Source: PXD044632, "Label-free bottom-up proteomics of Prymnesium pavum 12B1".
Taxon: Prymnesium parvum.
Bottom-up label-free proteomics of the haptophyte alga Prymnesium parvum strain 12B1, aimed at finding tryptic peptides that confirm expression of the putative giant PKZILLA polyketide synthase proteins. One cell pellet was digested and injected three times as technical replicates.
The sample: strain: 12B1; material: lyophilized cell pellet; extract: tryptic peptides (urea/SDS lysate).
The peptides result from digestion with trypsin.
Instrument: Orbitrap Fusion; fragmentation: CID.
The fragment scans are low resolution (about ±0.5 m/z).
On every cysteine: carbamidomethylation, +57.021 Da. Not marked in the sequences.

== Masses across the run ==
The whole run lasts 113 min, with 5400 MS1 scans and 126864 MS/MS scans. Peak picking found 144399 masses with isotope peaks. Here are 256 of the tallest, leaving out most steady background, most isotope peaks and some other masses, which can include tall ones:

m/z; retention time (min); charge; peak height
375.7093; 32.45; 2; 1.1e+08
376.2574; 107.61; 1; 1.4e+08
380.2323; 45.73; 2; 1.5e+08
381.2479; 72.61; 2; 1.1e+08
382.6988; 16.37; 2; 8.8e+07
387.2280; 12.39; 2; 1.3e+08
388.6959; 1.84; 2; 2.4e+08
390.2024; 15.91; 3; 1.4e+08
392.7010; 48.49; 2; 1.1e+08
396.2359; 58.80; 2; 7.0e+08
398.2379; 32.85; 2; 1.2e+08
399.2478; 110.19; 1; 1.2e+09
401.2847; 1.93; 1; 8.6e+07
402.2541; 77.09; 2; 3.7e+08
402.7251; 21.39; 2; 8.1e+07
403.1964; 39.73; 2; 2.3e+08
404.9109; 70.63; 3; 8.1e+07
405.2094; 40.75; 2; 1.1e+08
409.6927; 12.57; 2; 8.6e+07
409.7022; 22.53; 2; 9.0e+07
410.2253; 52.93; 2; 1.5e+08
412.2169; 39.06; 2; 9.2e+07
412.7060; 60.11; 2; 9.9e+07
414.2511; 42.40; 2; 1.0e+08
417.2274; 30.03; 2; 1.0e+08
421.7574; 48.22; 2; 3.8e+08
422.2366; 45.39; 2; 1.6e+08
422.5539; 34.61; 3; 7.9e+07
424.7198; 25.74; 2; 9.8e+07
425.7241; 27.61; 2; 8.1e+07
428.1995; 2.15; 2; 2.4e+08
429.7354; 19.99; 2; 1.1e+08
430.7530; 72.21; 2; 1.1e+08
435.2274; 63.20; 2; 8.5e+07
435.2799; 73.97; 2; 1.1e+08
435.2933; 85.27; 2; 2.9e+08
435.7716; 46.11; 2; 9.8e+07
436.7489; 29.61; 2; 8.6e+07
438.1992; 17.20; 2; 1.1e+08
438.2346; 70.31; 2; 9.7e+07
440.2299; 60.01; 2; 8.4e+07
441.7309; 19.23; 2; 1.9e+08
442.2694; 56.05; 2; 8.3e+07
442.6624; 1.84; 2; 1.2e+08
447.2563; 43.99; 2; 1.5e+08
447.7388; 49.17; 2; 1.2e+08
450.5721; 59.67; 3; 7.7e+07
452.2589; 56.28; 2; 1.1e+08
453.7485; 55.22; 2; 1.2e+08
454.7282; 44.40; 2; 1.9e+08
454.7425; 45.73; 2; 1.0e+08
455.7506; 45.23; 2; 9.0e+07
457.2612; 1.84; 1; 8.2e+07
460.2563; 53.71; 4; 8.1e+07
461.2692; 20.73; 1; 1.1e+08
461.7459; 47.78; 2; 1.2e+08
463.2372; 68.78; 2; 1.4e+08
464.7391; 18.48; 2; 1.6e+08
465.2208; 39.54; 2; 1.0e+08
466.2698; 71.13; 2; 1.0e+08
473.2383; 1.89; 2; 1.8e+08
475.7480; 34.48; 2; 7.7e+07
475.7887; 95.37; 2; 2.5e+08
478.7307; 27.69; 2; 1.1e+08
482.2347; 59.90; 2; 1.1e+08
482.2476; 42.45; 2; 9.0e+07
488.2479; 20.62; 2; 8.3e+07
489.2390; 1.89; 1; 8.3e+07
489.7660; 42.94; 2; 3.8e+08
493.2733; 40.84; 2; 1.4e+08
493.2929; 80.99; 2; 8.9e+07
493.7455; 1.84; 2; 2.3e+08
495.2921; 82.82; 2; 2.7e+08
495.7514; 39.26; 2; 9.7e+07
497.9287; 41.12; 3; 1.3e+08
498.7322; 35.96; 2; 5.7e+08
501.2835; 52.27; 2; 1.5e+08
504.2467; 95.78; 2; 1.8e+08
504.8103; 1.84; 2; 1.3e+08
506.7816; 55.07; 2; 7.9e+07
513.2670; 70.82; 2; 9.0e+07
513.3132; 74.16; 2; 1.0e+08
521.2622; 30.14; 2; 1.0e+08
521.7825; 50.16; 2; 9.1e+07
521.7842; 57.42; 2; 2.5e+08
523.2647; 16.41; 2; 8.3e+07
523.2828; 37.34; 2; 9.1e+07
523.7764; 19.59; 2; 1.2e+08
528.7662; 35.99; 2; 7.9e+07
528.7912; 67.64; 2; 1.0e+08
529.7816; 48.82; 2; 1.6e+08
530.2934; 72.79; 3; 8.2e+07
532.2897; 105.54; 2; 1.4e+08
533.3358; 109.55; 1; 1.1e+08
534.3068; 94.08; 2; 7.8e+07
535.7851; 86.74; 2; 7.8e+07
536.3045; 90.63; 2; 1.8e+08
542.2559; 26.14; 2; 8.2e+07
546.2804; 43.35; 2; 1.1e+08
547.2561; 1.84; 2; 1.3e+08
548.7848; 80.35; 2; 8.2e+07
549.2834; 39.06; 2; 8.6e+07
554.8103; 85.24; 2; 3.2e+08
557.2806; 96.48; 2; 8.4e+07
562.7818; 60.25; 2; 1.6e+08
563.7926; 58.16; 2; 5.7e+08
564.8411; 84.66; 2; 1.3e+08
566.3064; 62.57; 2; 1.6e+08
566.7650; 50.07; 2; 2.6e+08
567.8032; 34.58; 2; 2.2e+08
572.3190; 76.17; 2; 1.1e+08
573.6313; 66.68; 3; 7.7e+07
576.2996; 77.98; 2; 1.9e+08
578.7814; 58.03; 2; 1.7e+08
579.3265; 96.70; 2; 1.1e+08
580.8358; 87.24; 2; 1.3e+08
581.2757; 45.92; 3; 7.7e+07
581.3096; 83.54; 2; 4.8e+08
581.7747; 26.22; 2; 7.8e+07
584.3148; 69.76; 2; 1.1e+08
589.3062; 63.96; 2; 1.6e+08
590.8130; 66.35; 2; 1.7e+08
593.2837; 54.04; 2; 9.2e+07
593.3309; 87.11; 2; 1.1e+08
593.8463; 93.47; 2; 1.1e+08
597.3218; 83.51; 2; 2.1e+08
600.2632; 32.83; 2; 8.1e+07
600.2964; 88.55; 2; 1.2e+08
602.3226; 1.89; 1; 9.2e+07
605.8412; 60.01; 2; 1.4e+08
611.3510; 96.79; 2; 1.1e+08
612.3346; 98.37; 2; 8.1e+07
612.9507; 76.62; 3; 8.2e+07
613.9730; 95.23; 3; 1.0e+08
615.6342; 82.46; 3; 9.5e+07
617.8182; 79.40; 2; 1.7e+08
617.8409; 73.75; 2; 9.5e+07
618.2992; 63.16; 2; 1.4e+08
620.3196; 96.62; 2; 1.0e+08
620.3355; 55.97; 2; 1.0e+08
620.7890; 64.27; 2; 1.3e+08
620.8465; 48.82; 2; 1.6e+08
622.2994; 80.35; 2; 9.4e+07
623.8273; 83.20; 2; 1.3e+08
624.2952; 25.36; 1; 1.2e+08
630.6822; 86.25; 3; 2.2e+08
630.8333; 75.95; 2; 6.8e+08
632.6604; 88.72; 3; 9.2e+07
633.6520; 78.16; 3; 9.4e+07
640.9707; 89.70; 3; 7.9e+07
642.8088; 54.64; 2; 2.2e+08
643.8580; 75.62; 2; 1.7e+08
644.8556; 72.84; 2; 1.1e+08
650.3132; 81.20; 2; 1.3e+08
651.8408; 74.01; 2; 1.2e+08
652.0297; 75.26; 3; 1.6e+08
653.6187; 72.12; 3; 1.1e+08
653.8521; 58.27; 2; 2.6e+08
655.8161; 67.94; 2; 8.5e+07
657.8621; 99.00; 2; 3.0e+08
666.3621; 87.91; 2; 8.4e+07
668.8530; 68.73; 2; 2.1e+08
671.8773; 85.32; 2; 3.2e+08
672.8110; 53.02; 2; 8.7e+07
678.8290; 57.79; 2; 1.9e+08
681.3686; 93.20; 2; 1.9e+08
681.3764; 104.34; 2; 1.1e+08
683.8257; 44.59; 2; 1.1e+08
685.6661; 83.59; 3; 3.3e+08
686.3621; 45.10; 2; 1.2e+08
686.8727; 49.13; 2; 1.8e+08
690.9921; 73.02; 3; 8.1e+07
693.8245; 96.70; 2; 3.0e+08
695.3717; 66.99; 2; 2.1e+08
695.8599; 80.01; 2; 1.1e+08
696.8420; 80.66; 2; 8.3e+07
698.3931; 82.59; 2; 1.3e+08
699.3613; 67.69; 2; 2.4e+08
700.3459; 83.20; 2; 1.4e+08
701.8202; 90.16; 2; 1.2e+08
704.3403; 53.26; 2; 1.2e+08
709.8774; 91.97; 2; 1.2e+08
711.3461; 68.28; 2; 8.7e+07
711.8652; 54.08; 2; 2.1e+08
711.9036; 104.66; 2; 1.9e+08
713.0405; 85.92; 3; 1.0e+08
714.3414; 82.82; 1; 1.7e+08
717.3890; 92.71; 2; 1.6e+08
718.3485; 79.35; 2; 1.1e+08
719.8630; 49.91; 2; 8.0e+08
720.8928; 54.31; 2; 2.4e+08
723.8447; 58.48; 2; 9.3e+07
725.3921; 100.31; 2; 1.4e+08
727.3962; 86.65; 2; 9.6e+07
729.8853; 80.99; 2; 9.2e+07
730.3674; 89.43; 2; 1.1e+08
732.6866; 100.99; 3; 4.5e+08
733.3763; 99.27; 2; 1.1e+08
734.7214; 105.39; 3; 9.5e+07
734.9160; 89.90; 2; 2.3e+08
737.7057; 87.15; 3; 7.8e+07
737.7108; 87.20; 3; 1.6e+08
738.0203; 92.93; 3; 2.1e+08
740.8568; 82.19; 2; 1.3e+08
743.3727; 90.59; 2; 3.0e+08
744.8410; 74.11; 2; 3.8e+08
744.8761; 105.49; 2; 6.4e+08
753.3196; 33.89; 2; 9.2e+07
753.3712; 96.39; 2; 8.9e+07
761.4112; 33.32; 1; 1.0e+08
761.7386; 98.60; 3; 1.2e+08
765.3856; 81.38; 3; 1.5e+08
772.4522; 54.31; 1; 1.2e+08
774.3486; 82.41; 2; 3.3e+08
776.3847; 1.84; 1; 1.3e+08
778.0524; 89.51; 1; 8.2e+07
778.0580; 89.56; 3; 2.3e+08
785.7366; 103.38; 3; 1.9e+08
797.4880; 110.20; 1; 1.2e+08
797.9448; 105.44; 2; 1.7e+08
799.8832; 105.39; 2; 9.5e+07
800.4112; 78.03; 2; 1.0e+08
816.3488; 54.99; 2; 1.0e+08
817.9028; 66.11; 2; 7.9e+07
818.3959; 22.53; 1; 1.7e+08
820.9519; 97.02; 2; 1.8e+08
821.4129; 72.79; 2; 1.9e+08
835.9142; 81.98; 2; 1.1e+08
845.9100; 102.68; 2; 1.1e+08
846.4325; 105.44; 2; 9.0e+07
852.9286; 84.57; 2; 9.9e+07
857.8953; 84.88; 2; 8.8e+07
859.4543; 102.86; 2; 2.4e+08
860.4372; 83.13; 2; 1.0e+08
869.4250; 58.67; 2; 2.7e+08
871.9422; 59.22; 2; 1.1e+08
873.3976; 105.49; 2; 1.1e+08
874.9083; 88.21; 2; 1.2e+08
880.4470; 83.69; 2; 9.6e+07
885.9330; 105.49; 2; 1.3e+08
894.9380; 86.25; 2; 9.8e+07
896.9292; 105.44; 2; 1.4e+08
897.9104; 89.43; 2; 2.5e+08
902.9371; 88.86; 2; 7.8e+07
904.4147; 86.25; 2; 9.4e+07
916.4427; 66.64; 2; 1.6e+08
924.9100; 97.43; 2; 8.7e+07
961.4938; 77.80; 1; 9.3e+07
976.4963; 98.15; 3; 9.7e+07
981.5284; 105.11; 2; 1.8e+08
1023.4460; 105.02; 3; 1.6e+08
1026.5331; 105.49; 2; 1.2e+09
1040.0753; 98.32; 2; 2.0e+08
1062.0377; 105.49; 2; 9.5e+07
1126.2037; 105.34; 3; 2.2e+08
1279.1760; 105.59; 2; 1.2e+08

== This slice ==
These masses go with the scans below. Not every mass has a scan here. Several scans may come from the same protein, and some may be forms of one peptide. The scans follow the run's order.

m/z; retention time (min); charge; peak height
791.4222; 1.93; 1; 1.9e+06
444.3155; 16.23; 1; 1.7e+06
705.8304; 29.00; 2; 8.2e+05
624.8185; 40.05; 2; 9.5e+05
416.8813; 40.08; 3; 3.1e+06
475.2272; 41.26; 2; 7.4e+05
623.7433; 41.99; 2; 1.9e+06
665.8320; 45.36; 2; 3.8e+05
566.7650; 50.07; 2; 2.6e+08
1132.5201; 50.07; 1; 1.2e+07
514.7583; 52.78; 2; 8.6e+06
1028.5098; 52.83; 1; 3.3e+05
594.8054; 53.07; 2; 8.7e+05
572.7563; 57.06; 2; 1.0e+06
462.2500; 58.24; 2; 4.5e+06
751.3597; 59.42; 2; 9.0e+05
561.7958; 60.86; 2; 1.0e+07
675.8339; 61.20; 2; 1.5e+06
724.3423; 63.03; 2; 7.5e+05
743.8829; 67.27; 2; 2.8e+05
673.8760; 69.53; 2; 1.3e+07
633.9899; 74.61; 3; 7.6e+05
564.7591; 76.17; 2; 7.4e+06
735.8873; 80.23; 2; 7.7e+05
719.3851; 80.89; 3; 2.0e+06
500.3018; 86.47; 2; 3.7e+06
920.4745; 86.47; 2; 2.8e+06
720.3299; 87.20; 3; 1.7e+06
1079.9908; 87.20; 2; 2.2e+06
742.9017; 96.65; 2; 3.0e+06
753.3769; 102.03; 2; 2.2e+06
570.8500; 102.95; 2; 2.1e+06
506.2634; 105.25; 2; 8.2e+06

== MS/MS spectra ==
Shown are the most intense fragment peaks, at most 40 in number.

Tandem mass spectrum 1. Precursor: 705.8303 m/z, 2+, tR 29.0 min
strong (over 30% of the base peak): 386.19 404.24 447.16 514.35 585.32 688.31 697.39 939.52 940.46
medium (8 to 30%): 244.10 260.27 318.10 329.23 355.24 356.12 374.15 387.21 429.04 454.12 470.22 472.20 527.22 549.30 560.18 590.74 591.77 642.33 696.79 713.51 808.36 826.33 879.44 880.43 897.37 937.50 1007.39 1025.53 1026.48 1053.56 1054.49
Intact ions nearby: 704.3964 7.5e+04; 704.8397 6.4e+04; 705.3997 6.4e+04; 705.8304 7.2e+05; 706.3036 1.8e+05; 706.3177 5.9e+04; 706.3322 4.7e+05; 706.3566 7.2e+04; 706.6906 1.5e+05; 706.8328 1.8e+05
First choice: EVENPEQAQGPGR - very high
Explained peaks: 329.23 (y3), 386.19 (y4), 387.21 (y4 iso1), 470.22 (y9²⁺), 472.20 (b4), 514.35 (y5), 527.22 (y10²⁺), 585.32 (y6), 591.77 (y11²⁺), 696.79 (prec-H2O²⁺), 713.51 (y7), 808.36 (b7-H2O), 826.33 (b7), 879.44 (b8-H2O), 897.37 (b8), 939.52 (y9), 940.46 (y9 iso1), 1007.39 (b9-H2O), 1025.53 (b9), 1026.48 (b9 iso1), 1053.56 (y10), 1054.49 (y10 iso1)

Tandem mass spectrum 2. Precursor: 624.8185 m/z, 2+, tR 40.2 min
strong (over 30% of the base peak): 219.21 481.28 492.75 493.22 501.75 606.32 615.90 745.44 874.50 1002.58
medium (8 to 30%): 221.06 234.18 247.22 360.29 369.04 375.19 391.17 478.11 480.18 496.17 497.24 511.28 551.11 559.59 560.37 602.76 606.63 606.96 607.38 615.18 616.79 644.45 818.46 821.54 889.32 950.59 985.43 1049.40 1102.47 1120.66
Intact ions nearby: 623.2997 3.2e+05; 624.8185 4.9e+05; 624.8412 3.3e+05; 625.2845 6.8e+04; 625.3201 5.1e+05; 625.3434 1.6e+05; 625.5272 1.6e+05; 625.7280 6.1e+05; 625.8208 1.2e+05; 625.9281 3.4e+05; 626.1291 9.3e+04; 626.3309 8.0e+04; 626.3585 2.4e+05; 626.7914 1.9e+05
First choice: FVQETFHNVK - very high
Explained peaks: 219.21 (a2), 247.22 (b2), 360.29 (y3), 375.19 (b3), 497.24 (y4), 501.75 (y8²⁺), 615.90 (prec-H2O²⁺), 644.45 (y5), 745.44 (y6), 874.50 (y7), 889.32 (b7), 985.43 (b8-H2O or y8-NH3), 1002.58 (y8), 1102.47 (b9)

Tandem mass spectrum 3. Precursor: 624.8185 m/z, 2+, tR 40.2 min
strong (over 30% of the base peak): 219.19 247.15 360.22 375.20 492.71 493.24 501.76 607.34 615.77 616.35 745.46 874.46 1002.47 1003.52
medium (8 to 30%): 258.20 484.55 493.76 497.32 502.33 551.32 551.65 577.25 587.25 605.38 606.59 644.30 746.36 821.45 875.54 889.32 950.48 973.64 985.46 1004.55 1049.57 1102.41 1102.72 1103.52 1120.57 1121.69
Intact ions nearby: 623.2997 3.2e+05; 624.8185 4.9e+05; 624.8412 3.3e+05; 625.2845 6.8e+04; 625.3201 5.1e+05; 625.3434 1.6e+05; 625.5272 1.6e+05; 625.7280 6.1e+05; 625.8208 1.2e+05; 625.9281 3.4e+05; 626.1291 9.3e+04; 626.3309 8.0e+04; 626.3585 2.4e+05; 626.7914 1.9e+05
Same precursor as scan 2 and at about the same time. The peaks in common include scan 2's b9, y3, y4, y5, y6, y7, y8 and y8²⁺.
First choice: FVQETFHNVK - very high
Explained peaks: 219.19 (a2), 247.15 (b2), 360.22 (y3), 375.20 (b3), 497.32 (y4), 501.76 (y8²⁺), 551.32 (y9²⁺), 587.25 (b5-H2O), 605.38 (b5), 615.77 (prec-H2O²⁺), 644.30 (y5), 745.46 (y6), 746.36 (y6 iso1), 874.46 (y7), 875.54 (y7 iso1), 889.32 (b7), 985.46 (b8-H2O or y8-NH3), 1002.47 (y8), 1102.41 (b9)

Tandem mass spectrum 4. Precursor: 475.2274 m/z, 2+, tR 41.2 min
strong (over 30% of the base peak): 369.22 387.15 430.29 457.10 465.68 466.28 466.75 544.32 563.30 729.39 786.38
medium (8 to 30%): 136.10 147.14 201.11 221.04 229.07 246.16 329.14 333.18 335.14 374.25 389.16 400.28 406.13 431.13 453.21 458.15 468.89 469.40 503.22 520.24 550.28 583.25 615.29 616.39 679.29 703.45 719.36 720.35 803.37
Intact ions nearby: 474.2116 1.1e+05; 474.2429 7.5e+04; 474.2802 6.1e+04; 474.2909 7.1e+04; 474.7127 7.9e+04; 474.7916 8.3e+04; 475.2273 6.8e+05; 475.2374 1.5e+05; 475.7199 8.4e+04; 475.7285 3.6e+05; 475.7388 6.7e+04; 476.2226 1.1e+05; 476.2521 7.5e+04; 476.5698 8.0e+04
First choice: YGNANPWK - very high
Explained peaks: 147.14 (y1), 221.04 (b2), 333.18 (y2), 335.14 (b3), 389.16 (b4-NH3), 406.13 (b4), 430.29 (y3), 431.13 (y3 iso1), 466.28 (prec-H2O²⁺), 503.22 (b5-NH3), 520.24 (b5), 544.32 (y4), 615.29 (y5), 616.39 (y5 iso1), 729.39 (y6), 786.38 (y7), 803.37 (b7)

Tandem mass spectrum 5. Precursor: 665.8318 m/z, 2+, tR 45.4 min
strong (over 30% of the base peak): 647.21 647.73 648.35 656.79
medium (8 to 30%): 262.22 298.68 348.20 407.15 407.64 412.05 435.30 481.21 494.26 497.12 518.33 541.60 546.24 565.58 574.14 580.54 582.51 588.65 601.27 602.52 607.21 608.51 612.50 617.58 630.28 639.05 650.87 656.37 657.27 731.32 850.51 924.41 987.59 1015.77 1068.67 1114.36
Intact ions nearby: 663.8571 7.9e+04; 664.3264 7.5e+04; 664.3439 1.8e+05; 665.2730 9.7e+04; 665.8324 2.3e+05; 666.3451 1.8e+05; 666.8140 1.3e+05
First choice: [+42.0106]-STLHTTPGSPYK - very high
Explained peaks: 407.15 (y3), 481.21 (b4), 494.26 (y4), 582.51 (b5), 601.27 (y11²⁺), 630.28 (y6-H2O), 648.35 (y6), 656.79 (prec-H2O²⁺), 731.32 (y7-H2O), 850.51 (y8), 924.41 (b9), 987.59 (y9)

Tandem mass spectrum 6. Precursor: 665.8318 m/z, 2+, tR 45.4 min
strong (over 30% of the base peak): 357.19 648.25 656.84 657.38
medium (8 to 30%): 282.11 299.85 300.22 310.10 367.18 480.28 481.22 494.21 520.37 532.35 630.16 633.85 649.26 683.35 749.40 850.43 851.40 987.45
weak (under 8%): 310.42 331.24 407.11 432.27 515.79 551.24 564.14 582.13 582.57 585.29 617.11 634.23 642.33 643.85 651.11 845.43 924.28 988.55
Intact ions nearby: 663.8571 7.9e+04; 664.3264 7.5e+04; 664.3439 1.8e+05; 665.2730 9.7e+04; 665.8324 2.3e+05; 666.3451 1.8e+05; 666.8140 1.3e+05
Same precursor as scan 5 and at about the same time. Shared peaks include scan 5's b4, b5, b9, y3, y4, y6, y8 and y9.
First choice: [+42.0106]-STLHTTPGSPYK - very high
Explained peaks: 310.10 (y2), 407.11 (y3), 481.22 (b4), 494.21 (y4), 551.24 (y5), 564.14 (b5-H2O), 582.13 (b5), 648.25 (y6), 649.26 (y6 iso1), 656.84 (prec-H2O²⁺), 683.35 (b6), 749.40 (y7), 850.43 (y8), 851.40 (y8 iso1), 924.28 (b9), 987.45 (y9), 988.55 (y9 iso1)

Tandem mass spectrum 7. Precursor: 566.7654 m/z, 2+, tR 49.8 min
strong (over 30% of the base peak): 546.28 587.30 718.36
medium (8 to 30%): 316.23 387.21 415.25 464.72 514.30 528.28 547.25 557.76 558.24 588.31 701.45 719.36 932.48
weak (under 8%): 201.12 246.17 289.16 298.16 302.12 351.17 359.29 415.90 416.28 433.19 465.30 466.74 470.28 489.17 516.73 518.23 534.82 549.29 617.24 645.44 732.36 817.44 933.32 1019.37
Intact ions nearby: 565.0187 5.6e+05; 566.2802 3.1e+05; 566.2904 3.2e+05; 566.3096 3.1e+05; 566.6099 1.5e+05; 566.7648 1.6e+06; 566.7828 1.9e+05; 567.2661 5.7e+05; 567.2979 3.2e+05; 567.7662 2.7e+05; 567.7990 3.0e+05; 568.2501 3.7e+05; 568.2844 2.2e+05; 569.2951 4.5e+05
First choice: LSDVMPDEAR - very high
Explained peaks: 201.12 (b2), 246.17 (y2), 298.16 (b3-H2O), 316.23 (b3), 387.21 (a4), 415.25 (b4), 466.74 (y8²⁺), 518.23 (a5), 528.28 (b5-H2O), 546.28 (b5), 547.25 (b5 iso1), 557.76 (prec-H2O²⁺), 587.30 (y5), 588.31 (y5 iso1), 718.36 (y6), 719.36 (y6 iso1), 817.44 (y7), 932.48 (y8), 933.32 (y8 iso1), 1019.37 (y9)

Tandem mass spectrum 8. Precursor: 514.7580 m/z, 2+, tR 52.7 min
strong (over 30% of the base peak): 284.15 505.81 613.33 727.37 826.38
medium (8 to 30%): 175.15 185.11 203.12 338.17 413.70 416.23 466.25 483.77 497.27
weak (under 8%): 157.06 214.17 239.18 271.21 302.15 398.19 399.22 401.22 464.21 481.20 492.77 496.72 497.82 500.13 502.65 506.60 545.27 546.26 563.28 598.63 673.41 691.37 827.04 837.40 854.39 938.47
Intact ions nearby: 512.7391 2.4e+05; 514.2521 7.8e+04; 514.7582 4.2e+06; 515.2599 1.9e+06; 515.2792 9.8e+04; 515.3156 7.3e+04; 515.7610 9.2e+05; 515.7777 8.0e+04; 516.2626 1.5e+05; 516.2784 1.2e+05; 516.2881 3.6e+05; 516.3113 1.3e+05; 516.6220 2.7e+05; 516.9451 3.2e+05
First choice: TTVNFQYR - very high
Explained peaks: 157.06 (y1-H2O), 175.15 (y1 or a2), 185.11 (b2-H2O), 203.12 (b2), 284.15 (b3-H2O), 302.15 (b3), 338.17 (y2), 398.19 (b4-H2O), 413.70 (y6²⁺), 416.23 (b4), 464.21 (y7²⁺), 466.25 (y3), 505.81 (prec-H2O²⁺), 545.27 (b5-H2O), 563.28 (b5), 613.33 (y4), 673.41 (b6-H2O), 691.37 (b6), 727.37 (y5), 826.38 (y6), 837.40 (b7-NH3), 854.39 (b7)

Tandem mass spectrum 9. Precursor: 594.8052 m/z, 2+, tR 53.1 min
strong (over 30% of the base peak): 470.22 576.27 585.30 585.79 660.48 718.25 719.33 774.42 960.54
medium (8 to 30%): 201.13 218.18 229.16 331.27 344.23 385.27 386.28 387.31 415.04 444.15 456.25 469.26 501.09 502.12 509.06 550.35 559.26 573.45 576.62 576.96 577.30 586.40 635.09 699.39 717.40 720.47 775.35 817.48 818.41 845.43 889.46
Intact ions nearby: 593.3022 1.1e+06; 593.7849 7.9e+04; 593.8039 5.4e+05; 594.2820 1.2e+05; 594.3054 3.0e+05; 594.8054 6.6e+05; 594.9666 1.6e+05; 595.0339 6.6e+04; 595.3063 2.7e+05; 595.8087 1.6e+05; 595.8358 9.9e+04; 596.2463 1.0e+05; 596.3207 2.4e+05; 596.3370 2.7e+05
First choice: LDDANSELLAK - very high
Explained peaks: 201.13 (a2 or y2-NH3), 218.18 (y2), 229.16 (b2), 331.27 (y3), 344.23 (b3), 573.45 (y5), 585.79 (prec-H2O²⁺), 660.48 (y6), 774.42 (y7), 775.35 (y7 iso1), 845.43 (y8), 960.54 (y9)

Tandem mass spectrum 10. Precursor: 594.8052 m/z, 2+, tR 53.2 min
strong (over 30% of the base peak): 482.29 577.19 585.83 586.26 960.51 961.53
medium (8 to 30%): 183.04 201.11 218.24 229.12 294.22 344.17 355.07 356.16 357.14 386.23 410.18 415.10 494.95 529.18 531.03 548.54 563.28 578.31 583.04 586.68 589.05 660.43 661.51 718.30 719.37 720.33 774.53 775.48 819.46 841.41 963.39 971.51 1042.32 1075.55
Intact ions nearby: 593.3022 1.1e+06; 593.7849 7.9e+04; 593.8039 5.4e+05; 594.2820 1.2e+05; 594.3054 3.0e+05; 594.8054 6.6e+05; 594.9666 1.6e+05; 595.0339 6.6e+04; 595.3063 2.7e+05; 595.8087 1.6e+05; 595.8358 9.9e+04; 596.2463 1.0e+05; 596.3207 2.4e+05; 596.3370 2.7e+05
The same precursor as scan 9 and at about the same time. Recurring here: scan 9's b2, b3, y2, y6, y7 and y9.
First choice: LDDANSELLAK - very high
Explained peaks: 201.11 (a2 or y2-NH3), 218.24 (y2), 229.12 (b2), 344.17 (b3), 415.10 (b4), 529.18 (b5), 585.83 (prec-H2O²⁺), 660.43 (y6), 661.51 (y6 iso1), 774.53 (y7), 841.41 (b8-NH3), 960.51 (y9), 961.53 (y9 iso1), 971.51 (b9), 1075.55 (y10)

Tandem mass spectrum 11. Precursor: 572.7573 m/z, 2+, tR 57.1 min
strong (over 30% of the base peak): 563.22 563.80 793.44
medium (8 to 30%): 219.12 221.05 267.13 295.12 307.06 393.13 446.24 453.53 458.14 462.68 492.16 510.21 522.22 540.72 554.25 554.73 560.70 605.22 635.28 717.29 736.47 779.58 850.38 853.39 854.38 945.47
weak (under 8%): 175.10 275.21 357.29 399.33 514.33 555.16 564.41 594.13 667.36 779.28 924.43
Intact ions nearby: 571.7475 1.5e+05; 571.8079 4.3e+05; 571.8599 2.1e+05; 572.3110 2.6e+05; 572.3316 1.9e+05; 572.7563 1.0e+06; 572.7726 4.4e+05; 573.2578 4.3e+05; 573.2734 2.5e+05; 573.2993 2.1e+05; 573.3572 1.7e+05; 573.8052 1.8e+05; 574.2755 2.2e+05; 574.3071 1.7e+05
First choice: YGMGTLEAM[+15.9949]R - very high
Explained peaks: 175.10 (y1), 221.05 (b2), 393.13 (y3), 462.68 (y8²⁺), 492.16 (b5-H2O), 510.21 (b5), 522.22 (y4), 563.80 (prec-H2O²⁺), 605.22 (b6-H2O), 635.28 (y5), 736.47 (y6), 793.44 (y7), 924.43 (y8)

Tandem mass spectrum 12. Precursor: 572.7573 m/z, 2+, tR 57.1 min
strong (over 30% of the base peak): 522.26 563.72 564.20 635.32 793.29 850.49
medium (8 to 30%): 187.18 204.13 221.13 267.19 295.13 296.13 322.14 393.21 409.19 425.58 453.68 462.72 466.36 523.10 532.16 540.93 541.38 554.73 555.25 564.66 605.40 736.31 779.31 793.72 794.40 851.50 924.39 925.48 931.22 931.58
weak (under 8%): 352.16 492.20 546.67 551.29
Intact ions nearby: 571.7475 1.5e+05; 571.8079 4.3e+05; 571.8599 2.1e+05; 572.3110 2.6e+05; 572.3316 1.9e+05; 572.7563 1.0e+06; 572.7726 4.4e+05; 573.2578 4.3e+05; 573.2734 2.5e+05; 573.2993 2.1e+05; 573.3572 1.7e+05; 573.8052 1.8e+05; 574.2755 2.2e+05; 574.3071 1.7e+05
The same precursor as scan 11 and at about the same time. Recurring here: scan 11's b2, y3, y4, y5, y6, y7, y8 and y8²⁺.
First choice: YGMGTLEAM[+15.9949]R - very high
Explained peaks: 221.13 (b2), 322.14 (y2), 352.16 (b3), 393.21 (y3), 409.19 (b4), 462.72 (y8²⁺), 492.20 (b5-H2O), 522.26 (y4), 523.10 (y4 iso1), 563.72 (prec-H2O²⁺), 635.32 (y5), 736.31 (y6), 793.29 (y7), 924.39 (y8), 925.48 (y8 iso1)

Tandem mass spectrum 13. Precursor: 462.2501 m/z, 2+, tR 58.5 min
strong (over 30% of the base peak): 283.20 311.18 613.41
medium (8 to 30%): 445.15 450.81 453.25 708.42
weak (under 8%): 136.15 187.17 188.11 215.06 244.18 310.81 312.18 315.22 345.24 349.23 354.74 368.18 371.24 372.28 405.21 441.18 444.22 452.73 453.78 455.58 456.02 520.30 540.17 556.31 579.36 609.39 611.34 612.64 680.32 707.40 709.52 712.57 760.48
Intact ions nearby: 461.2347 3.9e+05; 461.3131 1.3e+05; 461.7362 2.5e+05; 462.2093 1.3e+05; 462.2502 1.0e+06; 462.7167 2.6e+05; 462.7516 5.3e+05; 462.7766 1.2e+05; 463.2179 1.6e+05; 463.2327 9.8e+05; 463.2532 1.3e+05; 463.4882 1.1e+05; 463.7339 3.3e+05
First choice: YFGGALAPK - very high
Explained peaks: 244.18 (y2), 283.20 (a2), 311.18 (b2), 315.22 (y3), 368.18 (b3), 453.25 (prec-H2O²⁺), 556.31 (y6), 609.39 (b6), 613.41 (y7), 680.32 (b7), 760.48 (y8)

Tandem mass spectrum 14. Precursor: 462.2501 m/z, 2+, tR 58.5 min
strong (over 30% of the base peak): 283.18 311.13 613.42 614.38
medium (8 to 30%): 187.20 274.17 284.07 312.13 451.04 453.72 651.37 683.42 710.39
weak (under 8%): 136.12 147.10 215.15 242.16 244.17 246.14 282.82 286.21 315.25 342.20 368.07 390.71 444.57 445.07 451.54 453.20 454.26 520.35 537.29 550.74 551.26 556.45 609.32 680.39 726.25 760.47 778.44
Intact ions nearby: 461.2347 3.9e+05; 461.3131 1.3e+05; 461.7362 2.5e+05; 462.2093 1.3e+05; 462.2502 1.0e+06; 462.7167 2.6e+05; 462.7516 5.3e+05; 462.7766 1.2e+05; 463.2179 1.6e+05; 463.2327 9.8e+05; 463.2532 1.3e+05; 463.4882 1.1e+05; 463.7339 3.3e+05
Same precursor as scan 13 and at about the same time. Shared peaks include scan 13's b3, b6, b7, y2, y3, y6, y7 and y8.
First choice: YFGGALAPK - very high
Explained peaks: 147.10 (y1), 244.17 (y2), 283.18 (a2), 311.13 (b2), 315.25 (y3), 368.07 (b3), 556.45 (y6), 609.32 (b6), 613.42 (y7), 614.38 (y7 iso1), 680.39 (b7), 760.47 (y8)

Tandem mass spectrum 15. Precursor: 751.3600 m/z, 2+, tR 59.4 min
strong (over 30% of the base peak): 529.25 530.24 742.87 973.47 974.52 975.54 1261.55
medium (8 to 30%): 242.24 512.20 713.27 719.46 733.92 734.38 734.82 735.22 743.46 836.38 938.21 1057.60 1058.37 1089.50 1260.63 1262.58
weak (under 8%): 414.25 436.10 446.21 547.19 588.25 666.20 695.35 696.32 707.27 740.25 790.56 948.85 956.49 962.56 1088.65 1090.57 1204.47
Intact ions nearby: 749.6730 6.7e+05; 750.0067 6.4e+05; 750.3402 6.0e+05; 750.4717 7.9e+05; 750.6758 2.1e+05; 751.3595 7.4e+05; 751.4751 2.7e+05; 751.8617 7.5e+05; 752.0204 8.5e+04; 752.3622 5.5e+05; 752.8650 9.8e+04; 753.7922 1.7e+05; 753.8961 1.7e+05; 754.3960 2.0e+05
First choice: LQGDDPPLTESMAK - high
Explained peaks: 242.24 (b2), 414.25 (b4), 436.10 (y4), 512.20 (b5-NH3), 529.25 (b5), 547.19 (y5-H2O), 666.20 (y6), 836.38 (b8), 956.49 (y9-NH3), 973.47 (y9), 1088.65 (y10), 1260.63 (y12)

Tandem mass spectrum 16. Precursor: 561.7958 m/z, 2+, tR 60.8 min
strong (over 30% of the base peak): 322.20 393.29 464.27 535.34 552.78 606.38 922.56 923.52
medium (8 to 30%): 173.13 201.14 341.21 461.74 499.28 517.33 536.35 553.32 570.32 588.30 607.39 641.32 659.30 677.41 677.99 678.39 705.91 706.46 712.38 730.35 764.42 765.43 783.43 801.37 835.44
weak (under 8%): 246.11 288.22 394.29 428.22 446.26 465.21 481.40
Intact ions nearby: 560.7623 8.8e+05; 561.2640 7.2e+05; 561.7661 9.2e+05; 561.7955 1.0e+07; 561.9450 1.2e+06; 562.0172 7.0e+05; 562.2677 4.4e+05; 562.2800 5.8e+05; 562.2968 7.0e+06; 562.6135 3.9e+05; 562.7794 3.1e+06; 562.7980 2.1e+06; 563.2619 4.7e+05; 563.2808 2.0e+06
First choice: TVSASAAAAAFR - very high
Explained peaks: 173.13 (a2), 201.14 (b2), 288.22 (b3), 322.20 (y2), 341.21 (b4-H2O), 393.29 (y3), 394.29 (y3 iso1), 428.22 (b5-H2O), 461.74 (y10²⁺), 464.27 (y4), 465.21 (y4 iso1), 499.28 (b6-H2O), 517.33 (b6 or y5-H2O), 535.34 (y5), 536.35 (y5 iso1), 552.78 (prec-H2O²⁺), 570.32 (b7-H2O), 588.30 (b7), 606.38 (y6), 607.39 (y6 iso1), 641.32 (b8-H2O), 659.30 (b8), 677.41 (y7), 712.38 (b9-H2O), 730.35 (b9), 764.42 (y8), 765.43 (y8 iso1), 783.43 (b10-H2O), 801.37 (b10), 835.44 (y9), 922.56 (y10), 923.52 (y10 iso1)

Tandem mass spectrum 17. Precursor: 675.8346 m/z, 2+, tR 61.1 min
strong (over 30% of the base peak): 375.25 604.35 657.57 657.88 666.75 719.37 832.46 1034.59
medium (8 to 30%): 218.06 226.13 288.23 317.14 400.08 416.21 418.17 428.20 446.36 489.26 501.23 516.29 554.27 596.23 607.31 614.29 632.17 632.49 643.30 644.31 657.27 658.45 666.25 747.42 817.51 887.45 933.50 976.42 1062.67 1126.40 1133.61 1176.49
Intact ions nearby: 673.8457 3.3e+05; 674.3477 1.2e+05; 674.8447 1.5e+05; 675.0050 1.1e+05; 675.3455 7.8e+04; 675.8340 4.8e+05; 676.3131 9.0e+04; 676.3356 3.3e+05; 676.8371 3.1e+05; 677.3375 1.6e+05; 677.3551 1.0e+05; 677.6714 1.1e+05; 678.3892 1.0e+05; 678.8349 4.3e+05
First choice: GCVTTLDGTASLR - very high
Explained peaks: 218.06 (b2), 288.23 (y2), 317.14 (b3), 375.25 (y3), 400.08 (b4-H2O), 418.17 (b4), 428.20 (y4-H2O), 446.36 (y4), 501.23 (b5-H2O), 604.35 (y6), 614.29 (b6-H2O), 632.17 (b6), 666.75 (prec-H2O²⁺), 719.37 (y7), 747.42 (b7), 832.46 (y8), 887.45 (b9-H2O), 933.50 (y9), 976.42 (b10), 1034.59 (y10), 1133.61 (y11), 1176.49 (b12)

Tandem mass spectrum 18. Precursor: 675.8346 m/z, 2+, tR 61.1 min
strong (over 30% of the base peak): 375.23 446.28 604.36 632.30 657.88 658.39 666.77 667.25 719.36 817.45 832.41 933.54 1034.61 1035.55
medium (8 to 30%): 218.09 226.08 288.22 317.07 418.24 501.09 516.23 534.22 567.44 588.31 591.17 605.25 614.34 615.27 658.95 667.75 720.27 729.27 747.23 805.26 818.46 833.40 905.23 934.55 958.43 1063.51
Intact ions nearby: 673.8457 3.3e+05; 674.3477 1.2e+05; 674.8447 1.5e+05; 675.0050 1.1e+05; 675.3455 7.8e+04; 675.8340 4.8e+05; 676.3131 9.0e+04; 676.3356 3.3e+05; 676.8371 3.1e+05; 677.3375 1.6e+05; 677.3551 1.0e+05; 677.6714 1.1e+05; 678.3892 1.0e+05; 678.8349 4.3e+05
The same precursor as scan 17 and at about the same time. Recurring here: scan 17's y2, y3, y4, y6, y7, y8, y9 and y10.
First choice: GCVTTLDGTASLR - very high
Explained peaks: 218.09 (b2), 288.22 (y2), 317.07 (b3), 375.23 (y3), 418.24 (b4), 446.28 (y4), 501.09 (b5-H2O), 567.44 (y11²⁺), 604.36 (y6), 605.25 (y6 iso1), 614.34 (b6-H2O), 615.27 (b6-H2O iso1), 632.30 (b6), 666.77 (prec-H2O²⁺), 719.36 (y7), 720.27 (y7 iso1), 729.27 (b7-H2O), 747.23 (b7), 832.41 (y8), 833.40 (y8 iso1), 933.54 (y9), 934.55 (y9 iso1), 958.43 (b10-H2O), 1034.61 (y10), 1035.55 (y10 iso1), 1063.51 (b11)

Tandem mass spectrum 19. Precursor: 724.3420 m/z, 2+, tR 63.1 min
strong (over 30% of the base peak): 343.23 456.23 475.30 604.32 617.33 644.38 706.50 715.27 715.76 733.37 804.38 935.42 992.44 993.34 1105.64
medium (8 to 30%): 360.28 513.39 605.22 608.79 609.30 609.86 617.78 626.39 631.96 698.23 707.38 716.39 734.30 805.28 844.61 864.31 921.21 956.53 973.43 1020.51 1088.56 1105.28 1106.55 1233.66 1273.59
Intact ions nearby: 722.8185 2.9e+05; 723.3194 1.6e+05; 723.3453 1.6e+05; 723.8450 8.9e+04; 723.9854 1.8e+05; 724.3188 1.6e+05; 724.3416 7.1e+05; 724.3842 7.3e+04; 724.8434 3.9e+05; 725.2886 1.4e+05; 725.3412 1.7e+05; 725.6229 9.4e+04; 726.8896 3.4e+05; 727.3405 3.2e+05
First choice: TLQLGMAEEDGQR - very high
Explained peaks: 343.23 (b3), 360.28 (y3), 456.23 (b4), 475.30 (y4), 513.39 (b5), 604.32 (y5), 605.22 (y5 iso1), 617.33 (y11²⁺), 626.39 (b6-H2O), 644.38 (b6), 715.76 (prec-H2O²⁺), 733.37 (y6), 734.30 (y6 iso1), 804.38 (y7), 805.28 (y7 iso1), 935.42 (y8), 956.53 (b9-NH3), 973.43 (b9), 992.44 (y9), 993.34 (y9 iso1), 1088.56 (b10), 1105.64 (y10), 1106.55 (y10 iso1), 1233.66 (y11), 1273.59 (b12)

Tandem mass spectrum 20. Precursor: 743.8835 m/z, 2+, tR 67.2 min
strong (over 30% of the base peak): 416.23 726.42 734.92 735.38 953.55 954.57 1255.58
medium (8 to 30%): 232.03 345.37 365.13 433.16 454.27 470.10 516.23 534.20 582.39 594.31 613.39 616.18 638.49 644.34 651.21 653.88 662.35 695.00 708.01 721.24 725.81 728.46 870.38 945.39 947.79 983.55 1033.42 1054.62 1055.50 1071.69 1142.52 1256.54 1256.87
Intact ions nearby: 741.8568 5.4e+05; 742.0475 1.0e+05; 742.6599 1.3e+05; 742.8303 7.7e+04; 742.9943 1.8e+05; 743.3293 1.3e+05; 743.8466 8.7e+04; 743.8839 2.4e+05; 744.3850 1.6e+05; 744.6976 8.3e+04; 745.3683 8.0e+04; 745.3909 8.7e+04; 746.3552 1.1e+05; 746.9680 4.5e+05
First choice: ADVM[+15.9949]TPQGAAIAIGR - very high
Explained peaks: 232.03 (y2), 416.23 (y4), 433.16 (b4), 516.23 (b5-H2O), 534.20 (b5), 582.39 (y6-H2O), 613.39 (b6-H2O), 728.46 (y8), 734.92 (prec-H2O²⁺), 870.38 (b9-NH3), 953.55 (y10), 954.57 (y10 iso1), 1054.62 (y11), 1055.50 (y11 iso1), 1142.52 (b12), 1255.58 (b13), 1256.54 (b13 iso1)

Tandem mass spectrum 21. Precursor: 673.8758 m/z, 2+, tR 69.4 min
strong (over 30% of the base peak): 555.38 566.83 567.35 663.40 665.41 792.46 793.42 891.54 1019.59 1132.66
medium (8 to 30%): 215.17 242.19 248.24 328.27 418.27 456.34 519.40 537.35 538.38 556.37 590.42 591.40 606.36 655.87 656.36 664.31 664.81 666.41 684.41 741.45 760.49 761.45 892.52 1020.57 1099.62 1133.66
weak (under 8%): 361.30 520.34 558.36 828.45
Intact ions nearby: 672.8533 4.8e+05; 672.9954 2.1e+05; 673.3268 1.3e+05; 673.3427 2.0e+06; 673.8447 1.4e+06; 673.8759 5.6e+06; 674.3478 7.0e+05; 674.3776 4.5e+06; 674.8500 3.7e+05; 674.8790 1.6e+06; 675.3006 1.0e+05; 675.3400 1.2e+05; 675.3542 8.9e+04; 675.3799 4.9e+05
First choice: TILQVEGSTGLTK - very high
Explained peaks: 215.17 (b2), 248.24 (y2), 328.27 (b3), 361.30 (y3), 418.27 (y4), 456.34 (b4), 519.40 (y5), 537.35 (b5-H2O), 555.38 (b5), 556.37 (b5 iso1), 566.83 (y11²⁺), 606.36 (y6), 663.40 (y7), 664.31 (y7 iso1), 664.81 (prec-H2O²⁺), 684.41 (b6), 741.45 (b7), 792.46 (y8), 793.42 (y8 iso1), 828.45 (b8), 891.54 (y9), 892.52 (y9 iso1), 1019.59 (y10), 1020.57 (y10 iso1), 1099.62 (b11), 1132.66 (y11), 1133.66 (y11 iso1)

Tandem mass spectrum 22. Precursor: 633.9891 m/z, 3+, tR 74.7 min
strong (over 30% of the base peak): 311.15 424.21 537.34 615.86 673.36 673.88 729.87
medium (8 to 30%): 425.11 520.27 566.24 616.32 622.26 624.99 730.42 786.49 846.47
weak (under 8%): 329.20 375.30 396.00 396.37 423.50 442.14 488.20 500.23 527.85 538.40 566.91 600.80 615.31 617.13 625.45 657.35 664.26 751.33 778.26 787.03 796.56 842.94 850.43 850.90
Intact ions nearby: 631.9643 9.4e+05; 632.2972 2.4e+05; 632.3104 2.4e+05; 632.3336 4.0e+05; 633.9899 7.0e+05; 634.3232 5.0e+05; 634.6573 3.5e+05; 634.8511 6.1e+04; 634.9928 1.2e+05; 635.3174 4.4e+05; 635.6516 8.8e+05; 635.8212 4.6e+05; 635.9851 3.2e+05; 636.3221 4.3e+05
First choice: EAQLLDVREPDETSLGK - very high
Explained peaks: 311.15 (b3-H2O), 329.20 (b3), 424.21 (y8²⁺ or b4-H2O), 442.14 (b4), 527.85 (b9²⁺), 537.34 (b5-H2O), 538.40 (b5-H2O iso1), 566.24 (y10²⁺), 615.86 (y11²⁺), 624.99 (b11-H2O²⁺), 673.36 (y12²⁺), 729.87 (y13²⁺), 751.33 (b7-H2O), 786.49 (y14²⁺), 846.47 (y8), 850.43 (y15²⁺)

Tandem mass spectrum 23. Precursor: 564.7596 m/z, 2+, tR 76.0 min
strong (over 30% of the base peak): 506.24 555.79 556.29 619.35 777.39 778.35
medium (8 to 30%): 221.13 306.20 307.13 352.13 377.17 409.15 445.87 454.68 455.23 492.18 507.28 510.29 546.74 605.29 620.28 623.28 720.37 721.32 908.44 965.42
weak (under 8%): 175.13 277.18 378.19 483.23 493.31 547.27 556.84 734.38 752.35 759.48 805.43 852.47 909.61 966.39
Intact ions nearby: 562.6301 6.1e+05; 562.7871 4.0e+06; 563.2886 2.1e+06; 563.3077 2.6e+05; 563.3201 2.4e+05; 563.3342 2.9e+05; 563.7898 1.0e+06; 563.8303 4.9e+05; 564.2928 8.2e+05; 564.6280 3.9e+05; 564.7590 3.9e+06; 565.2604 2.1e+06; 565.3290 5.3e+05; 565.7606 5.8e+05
Against scan 11, the neutral mass is about 16.00 Da lighter. Recurring here: scan 11's b2, b5 and y1. Moved by the same mass: scan 11's y3 to 377.17, y4 to 506.24, y5 to 619.35, y6 to 720.37, y7 to 777.39.
First choice: YGMGTLEAMR - very high
Explained peaks: 175.13 (y1), 221.13 (b2), 306.20 (y2), 352.13 (b3), 377.17 (y3), 378.19 (y3 iso1), 409.15 (b4), 445.87 (y8-H2O²⁺), 454.68 (y8²⁺), 483.23 (y9²⁺), 492.18 (b5-H2O), 493.31 (b5-H2O iso1), 506.24 (y4), 507.28 (y4 iso1), 510.29 (b5), 555.79 (prec-H2O²⁺), 605.29 (b6-H2O), 619.35 (y5), 620.28 (y5 iso1), 623.28 (b6), 720.37 (y6), 721.32 (y6 iso1), 734.38 (b7-H2O), 752.35 (b7), 759.48 (y7-H2O), 777.39 (y7), 778.35 (y7 iso1), 805.43 (b8-H2O), 908.44 (y8), 909.61 (y8 iso1), 965.42 (y9), 966.39 (y9 iso1)

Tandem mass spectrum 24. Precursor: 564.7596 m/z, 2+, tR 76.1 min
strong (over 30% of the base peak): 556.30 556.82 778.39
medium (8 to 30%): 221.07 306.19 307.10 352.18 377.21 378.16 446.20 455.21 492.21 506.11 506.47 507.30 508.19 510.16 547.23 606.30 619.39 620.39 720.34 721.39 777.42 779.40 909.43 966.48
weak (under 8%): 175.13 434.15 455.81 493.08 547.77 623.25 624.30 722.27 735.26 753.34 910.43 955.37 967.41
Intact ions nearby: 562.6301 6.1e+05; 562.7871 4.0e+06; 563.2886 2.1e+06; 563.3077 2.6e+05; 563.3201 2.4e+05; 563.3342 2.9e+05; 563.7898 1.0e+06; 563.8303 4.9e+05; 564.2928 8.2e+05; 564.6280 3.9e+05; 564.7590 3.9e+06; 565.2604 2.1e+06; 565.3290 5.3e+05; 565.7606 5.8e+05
The same precursor as scan 23 and at about the same time. Recurring here: that scan's b6, y1, y2, y3, y4, y5, y6 and y7.
First choice: YGMGTLEAMR - very high
Explained peaks: 175.13 (y1), 221.07 (b2), 306.19 (y2), 352.18 (b3), 377.21 (y3), 455.21 (y8²⁺), 492.21 (b5-H2O), 506.11 (y4), 510.16 (b5), 619.39 (y5), 623.25 (b6), 720.34 (y6), 777.42 (y7)

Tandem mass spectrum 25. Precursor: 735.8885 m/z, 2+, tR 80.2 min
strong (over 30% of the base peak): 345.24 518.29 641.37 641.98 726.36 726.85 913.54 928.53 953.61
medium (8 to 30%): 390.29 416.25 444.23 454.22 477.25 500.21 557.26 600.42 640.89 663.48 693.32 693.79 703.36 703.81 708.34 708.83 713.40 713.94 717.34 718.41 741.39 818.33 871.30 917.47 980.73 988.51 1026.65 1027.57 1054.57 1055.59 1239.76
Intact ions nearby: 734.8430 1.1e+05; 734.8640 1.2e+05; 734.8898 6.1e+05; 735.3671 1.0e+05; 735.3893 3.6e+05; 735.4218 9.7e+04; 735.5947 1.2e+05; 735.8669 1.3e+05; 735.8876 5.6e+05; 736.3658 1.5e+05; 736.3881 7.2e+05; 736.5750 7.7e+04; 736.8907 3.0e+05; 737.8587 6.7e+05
Against scan 20, the neutral mass is about 15.99 Da lighter. The peaks in common include scan 20's y4, y10 and y11. Shifted by that mass: scan 20's b5 to 518.29, b13 to 1239.76.
First choice: ADVMTPQGAAIAIGR - high
Explained peaks: 345.24 (y3), 416.25 (y4), 477.25 (y10²⁺), 500.21 (b5-H2O), 518.29 (b5), 600.42 (y6), 726.85 (prec-H2O²⁺), 871.30 (b9), 953.61 (y10), 1054.57 (y11), 1239.76 (b13)

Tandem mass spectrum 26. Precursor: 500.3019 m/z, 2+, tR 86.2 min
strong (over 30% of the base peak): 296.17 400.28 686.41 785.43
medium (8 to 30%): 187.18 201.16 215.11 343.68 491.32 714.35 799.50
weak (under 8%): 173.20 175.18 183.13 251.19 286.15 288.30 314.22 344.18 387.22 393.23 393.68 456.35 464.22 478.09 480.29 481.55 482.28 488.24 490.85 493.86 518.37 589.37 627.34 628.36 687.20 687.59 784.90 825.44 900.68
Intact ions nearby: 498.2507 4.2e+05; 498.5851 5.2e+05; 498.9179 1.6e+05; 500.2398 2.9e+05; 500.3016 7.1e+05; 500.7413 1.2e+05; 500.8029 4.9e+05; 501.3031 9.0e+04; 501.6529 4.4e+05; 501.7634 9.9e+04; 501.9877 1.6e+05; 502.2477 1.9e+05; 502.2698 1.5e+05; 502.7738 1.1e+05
First choice: VTLPAMVLR - very high
Explained peaks: 173.20 (a2), 175.18 (y1), 183.13 (b2-H2O), 201.16 (b2), 286.15 (a3), 288.30 (y2), 296.17 (b3-H2O), 314.22 (b3), 343.68 (y6²⁺), 387.22 (y3), 393.23 (b4-H2O), 400.28 (y7²⁺), 482.28 (b5), 491.32 (prec-H2O²⁺), 518.37 (y4), 589.37 (y5), 686.41 (y6), 799.50 (y7), 900.68 (y8)

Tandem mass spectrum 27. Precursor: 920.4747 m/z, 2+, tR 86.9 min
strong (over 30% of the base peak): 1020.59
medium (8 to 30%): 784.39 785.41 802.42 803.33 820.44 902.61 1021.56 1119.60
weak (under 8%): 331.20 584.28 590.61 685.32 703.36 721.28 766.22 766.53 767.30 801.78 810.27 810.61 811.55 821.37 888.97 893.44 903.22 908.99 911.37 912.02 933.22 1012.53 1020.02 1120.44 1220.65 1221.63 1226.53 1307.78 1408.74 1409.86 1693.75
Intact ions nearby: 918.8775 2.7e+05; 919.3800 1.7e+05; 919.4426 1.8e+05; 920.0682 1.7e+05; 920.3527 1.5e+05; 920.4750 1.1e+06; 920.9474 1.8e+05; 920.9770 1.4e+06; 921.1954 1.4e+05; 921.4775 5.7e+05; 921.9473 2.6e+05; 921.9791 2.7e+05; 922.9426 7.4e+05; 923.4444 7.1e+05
First choice: TTTQTSTVPIGYMQALK - very high
Explained peaks: 331.20 (y3), 703.36 (b7-H2O), 721.28 (b7), 802.42 (b8-H2O), 803.33 (b8-H2O iso1), 820.44 (b8), 821.37 (b8 iso1), 911.37 (prec-H2O²⁺), 1012.53 (b10-H2O), 1020.59 (y9), 1021.56 (y9 iso1), 1119.60 (y10), 1120.44 (y10 iso1), 1220.65 (y11), 1221.63 (y11 iso1), 1307.78 (y12), 1408.74 (y13), 1409.86 (y13 iso1)

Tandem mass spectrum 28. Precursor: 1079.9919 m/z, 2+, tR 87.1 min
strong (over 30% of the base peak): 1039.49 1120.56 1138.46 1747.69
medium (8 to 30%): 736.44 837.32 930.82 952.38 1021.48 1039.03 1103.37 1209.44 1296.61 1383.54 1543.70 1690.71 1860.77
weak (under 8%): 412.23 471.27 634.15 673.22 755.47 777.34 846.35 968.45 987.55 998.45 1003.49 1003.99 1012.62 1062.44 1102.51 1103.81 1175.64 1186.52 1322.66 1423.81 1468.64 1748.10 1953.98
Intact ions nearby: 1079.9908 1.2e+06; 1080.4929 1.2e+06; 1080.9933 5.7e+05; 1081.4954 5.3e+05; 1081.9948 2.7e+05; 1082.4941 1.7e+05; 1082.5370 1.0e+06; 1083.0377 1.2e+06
First choice: NALIGFCSSAVSDTCSNSLR - very high
Explained peaks: 412.23 (b4), 471.27 (y4-H2O), 736.44 (y6), 837.32 (y7), 846.35 (b8-NH3), 930.82 (y17²⁺), 952.38 (y8), 987.55 (y18²⁺), 1003.49 (b10-H2O), 1021.48 (b10), 1039.49 (y9), 1102.51 (b11-H2O), 1103.37 (b11-NH3), 1120.56 (b11), 1138.46 (y10), 1209.44 (y11), 1296.61 (y12), 1322.66 (b13), 1383.54 (y13), 1423.81 (b14), 1543.70 (y14), 1690.71 (y15), 1747.69 (y16), 1860.77 (y17)

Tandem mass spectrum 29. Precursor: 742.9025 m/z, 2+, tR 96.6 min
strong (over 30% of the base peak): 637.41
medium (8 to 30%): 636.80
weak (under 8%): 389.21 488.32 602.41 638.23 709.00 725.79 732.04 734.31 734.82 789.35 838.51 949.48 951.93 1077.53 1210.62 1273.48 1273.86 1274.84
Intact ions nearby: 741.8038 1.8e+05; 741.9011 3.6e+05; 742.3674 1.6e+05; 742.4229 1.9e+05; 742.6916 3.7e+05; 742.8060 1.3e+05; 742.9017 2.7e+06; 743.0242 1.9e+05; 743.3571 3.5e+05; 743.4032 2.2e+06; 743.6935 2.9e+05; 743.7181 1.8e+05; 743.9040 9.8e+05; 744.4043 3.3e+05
First choice: LVPVQCWNVLTR - high
Explained peaks: 389.21 (y3), 488.32 (y4), 602.41 (y5), 636.80 (y10²⁺), 734.82 (prec-NH3²⁺)

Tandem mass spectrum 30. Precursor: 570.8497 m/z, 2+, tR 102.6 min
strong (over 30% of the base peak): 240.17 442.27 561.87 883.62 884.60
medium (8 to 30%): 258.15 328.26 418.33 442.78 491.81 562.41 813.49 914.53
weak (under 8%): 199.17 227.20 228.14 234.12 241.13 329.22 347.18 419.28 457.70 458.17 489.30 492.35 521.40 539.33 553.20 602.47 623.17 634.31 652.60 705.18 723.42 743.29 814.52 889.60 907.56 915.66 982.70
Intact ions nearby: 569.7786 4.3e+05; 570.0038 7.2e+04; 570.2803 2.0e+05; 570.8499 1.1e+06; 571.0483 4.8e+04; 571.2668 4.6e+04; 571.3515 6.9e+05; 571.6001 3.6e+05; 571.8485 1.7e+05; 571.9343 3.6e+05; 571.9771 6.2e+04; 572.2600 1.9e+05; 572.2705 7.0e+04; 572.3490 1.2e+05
First choice: ASVPALLAAISK - very high
Explained peaks: 234.12 (y2), 240.17 (b3-H2O), 258.15 (b3), 347.18 (y3), 418.33 (y4), 419.28 (y4 iso1), 442.27 (y9²⁺), 489.30 (y5), 491.81 (y10²⁺), 521.40 (b6-H2O), 539.33 (b6), 561.87 (prec-H2O²⁺), 602.47 (y6), 634.31 (b7-H2O), 723.42 (b8), 883.62 (y9), 884.60 (y9 iso1), 889.60 (b10-H2O), 907.56 (b10), 982.70 (y10)

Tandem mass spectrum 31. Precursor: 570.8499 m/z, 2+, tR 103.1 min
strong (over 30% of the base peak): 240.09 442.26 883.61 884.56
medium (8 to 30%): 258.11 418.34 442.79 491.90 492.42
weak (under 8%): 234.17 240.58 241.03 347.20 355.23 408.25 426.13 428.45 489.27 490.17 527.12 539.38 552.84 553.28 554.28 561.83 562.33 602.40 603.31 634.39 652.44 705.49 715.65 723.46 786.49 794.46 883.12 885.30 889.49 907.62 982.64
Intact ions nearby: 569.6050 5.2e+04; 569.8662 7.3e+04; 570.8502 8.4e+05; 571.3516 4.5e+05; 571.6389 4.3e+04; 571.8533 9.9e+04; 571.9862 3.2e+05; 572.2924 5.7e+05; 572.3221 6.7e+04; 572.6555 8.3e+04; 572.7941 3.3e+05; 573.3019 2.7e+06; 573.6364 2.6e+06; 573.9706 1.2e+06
The same precursor as scan 30. The peaks in common include scan 30's y3, y4, y5, y6, y9, y9²⁺, y10 and y10²⁺.
First choice: ASVPALLAAISK - very high
Explained peaks: 234.17 (y2), 240.09 (b3-H2O), 258.11 (b3), 347.20 (y3), 355.23 (b4), 408.25 (b5-H2O), 418.34 (y4), 442.26 (y9²⁺), 489.27 (y5), 490.17 (y5 iso1), 491.90 (y10²⁺), 539.38 (b6), 561.83 (prec-H2O²⁺), 602.40 (y6), 603.31 (y6 iso1), 634.39 (b7-H2O), 652.44 (b7), 705.49 (b8-H2O), 723.46 (b8), 786.49 (y8), 794.46 (b9), 883.61 (y9), 884.56 (y9 iso1), 889.49 (b10-H2O), 907.62 (b10), 982.64 (y10)

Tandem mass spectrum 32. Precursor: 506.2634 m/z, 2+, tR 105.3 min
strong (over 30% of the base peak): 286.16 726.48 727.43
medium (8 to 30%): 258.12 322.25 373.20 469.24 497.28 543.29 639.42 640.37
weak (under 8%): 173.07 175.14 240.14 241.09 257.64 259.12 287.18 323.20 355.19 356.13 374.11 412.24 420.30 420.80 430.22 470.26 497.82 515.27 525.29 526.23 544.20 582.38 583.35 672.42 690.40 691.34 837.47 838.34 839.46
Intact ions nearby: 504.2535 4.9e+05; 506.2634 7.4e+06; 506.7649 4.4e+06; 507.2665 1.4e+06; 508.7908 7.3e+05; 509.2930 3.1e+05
First choice: DGISGLFFR - very high
Explained peaks: 173.07 (b2), 175.14 (y1), 258.12 (a3), 286.16 (b3), 322.25 (y2), 355.19 (b4-H2O), 356.13 (b4-H2O iso1), 373.20 (b4), 374.11 (b4 iso1), 412.24 (b5-H2O), 420.30 (y7²⁺), 430.22 (b5), 469.24 (y3), 470.26 (y3 iso1), 497.28 (prec-H2O²⁺), 525.29 (b6-H2O), 526.23 (b6-H2O iso1), 543.29 (b6), 544.20 (b6 iso1), 582.38 (y4), 583.35 (y4 iso1), 639.42 (y5), 640.37 (y5 iso1), 690.40 (b7), 691.34 (b7 iso1), 726.48 (y6), 727.43 (y6 iso1), 837.47 (b8), 838.34 (b8 iso1)

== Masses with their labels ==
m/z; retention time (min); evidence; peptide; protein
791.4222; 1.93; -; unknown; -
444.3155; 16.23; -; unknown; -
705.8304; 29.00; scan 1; EVENPEQAQGPGR; Serine/threonine-protein phosphatase (A0AB34IVT8)
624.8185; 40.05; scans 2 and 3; FVQETFHNVK; Uncharacterized protein (A0AB34IRV4)
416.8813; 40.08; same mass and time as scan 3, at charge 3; FVQETFHNVK; Uncharacterized protein (A0AB34IRV4)
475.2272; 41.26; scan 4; YGNANPWK; Serine/threonine-protein phosphatase (A0AB34IVT8)
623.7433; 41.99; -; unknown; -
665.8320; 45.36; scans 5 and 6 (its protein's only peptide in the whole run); [+42.0106]-STLHTTPGSPYK; Sulfotransferase (A0AB34K8S1) (rests on one peptide)
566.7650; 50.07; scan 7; LSDVMPDEAR; Uncharacterized protein (A0AB34IRV4)
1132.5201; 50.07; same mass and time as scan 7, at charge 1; LSDVMPDEAR; Uncharacterized protein (A0AB34IRV4)
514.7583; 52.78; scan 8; TTVNFQYR; ADP,ATP carrier protein (A0AB34JJH5)
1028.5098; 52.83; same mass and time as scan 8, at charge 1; TTVNFQYR; ADP,ATP carrier protein (A0AB34JJH5)
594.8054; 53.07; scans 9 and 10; LDDANSELLAK; Leucine zipper transcription factor-like protein 1 (A0AB34JQK2)
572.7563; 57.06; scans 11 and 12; YGMGTLEAM[+15.9949]R; ADP,ATP carrier protein (A0AB34JJH5)
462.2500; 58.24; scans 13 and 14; YFGGALAPK; Uncharacterized protein (A0AB34IRV4)
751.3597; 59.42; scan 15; LQGDDPPLTESMAK; CSC1/OSCA1-like cytosolic domain-containing protein (A0AB34JCF5)
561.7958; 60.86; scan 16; TVSASAAAAAFR; ADP,ATP carrier protein (A0AB34JJH5)
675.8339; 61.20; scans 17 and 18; GCVTTLDGTASLR; Uncharacterized protein (A0AB34K2K9)
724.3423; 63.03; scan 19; TLQLGMAEEDGQR; Uncharacterized protein (A0AB34K2K9)
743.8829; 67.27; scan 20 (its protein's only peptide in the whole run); ADVM[+15.9949]TPQGAAIAIGR; Uncharacterized protein (A0AB34IB48) (rests on one peptide)
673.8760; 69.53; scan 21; TILQVEGSTGLTK; ADP,ATP carrier protein (A0AB34JJH5)
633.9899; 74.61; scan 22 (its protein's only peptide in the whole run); EAQLLDVREPDETSLGK; Rhodanese domain-containing protein (A0AB34JML2) (rests on one peptide)
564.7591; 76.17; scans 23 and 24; YGMGTLEAMR; ADP,ATP carrier protein (A0AB34JJH5)
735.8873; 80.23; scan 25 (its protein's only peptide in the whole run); ADVMTPQGAAIAIGR; Uncharacterized protein (A0AB34IB48) (rests on one peptide)
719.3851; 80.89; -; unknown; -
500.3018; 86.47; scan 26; VTLPAMVLR; Galactokinase (A0AB34JGH7)
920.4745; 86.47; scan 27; TTTQTSTVPIGYMQALK; ADP,ATP carrier protein (A0AB34JJH5)
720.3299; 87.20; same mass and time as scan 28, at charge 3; NALIGFCSSAVSDTCSNSLR; ADP,ATP carrier protein (A0AB34JJH5)
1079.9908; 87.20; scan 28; NALIGFCSSAVSDTCSNSLR; ADP,ATP carrier protein (A0AB34JJH5)
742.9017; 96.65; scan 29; LVPVQCWNVLTR; Uncharacterized protein (A0AB34IRV4)
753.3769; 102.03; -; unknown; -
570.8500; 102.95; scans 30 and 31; ASVPALLAAISK; Galactokinase (A0AB34JGH7)
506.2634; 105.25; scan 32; DGISGLFFR; ADP,ATP carrier protein (A0AB34JJH5)

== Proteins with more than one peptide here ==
- Scans 1 and 4: 2 peptides of Serine/threonine-protein phosphatase (AB1Y20_007978, A0AB34IVT8). These scans cover residues 131-138 and 285-297 of its 304 residues.
- Scans 2, 3, 7, 13, 14 and 29: 4 peptides of Uncharacterized protein (AB1Y20_010594, A0AB34IRV4). These scans cover residues 138-146, 198-209, 261-270 and 301-310 of its 326 residues.
- Scans 8, 11, 12, 16, 21, 23, 24, 27, 28 and 32: 7 peptides of ADP,ATP carrier protein (AB1Y20_022401, A0AB34JJH5). These scans cover residues 106-123, 183-194, 205-217, 275-294, 298-314 and 320-328 of its 359 residues.
- Scans 17, 18 and 19: 2 peptides of Uncharacterized protein (AB1Y20_015978, A0AB34K2K9). These scans cover residues 467-479 and 1455-1467 of its 1481 residues.
- Scans 26, 30 and 31: 2 peptides of Galactokinase (AB1Y20_021964, A0AB34JGH7). These scans cover residues 261-269 and 352-363 of its 432 residues.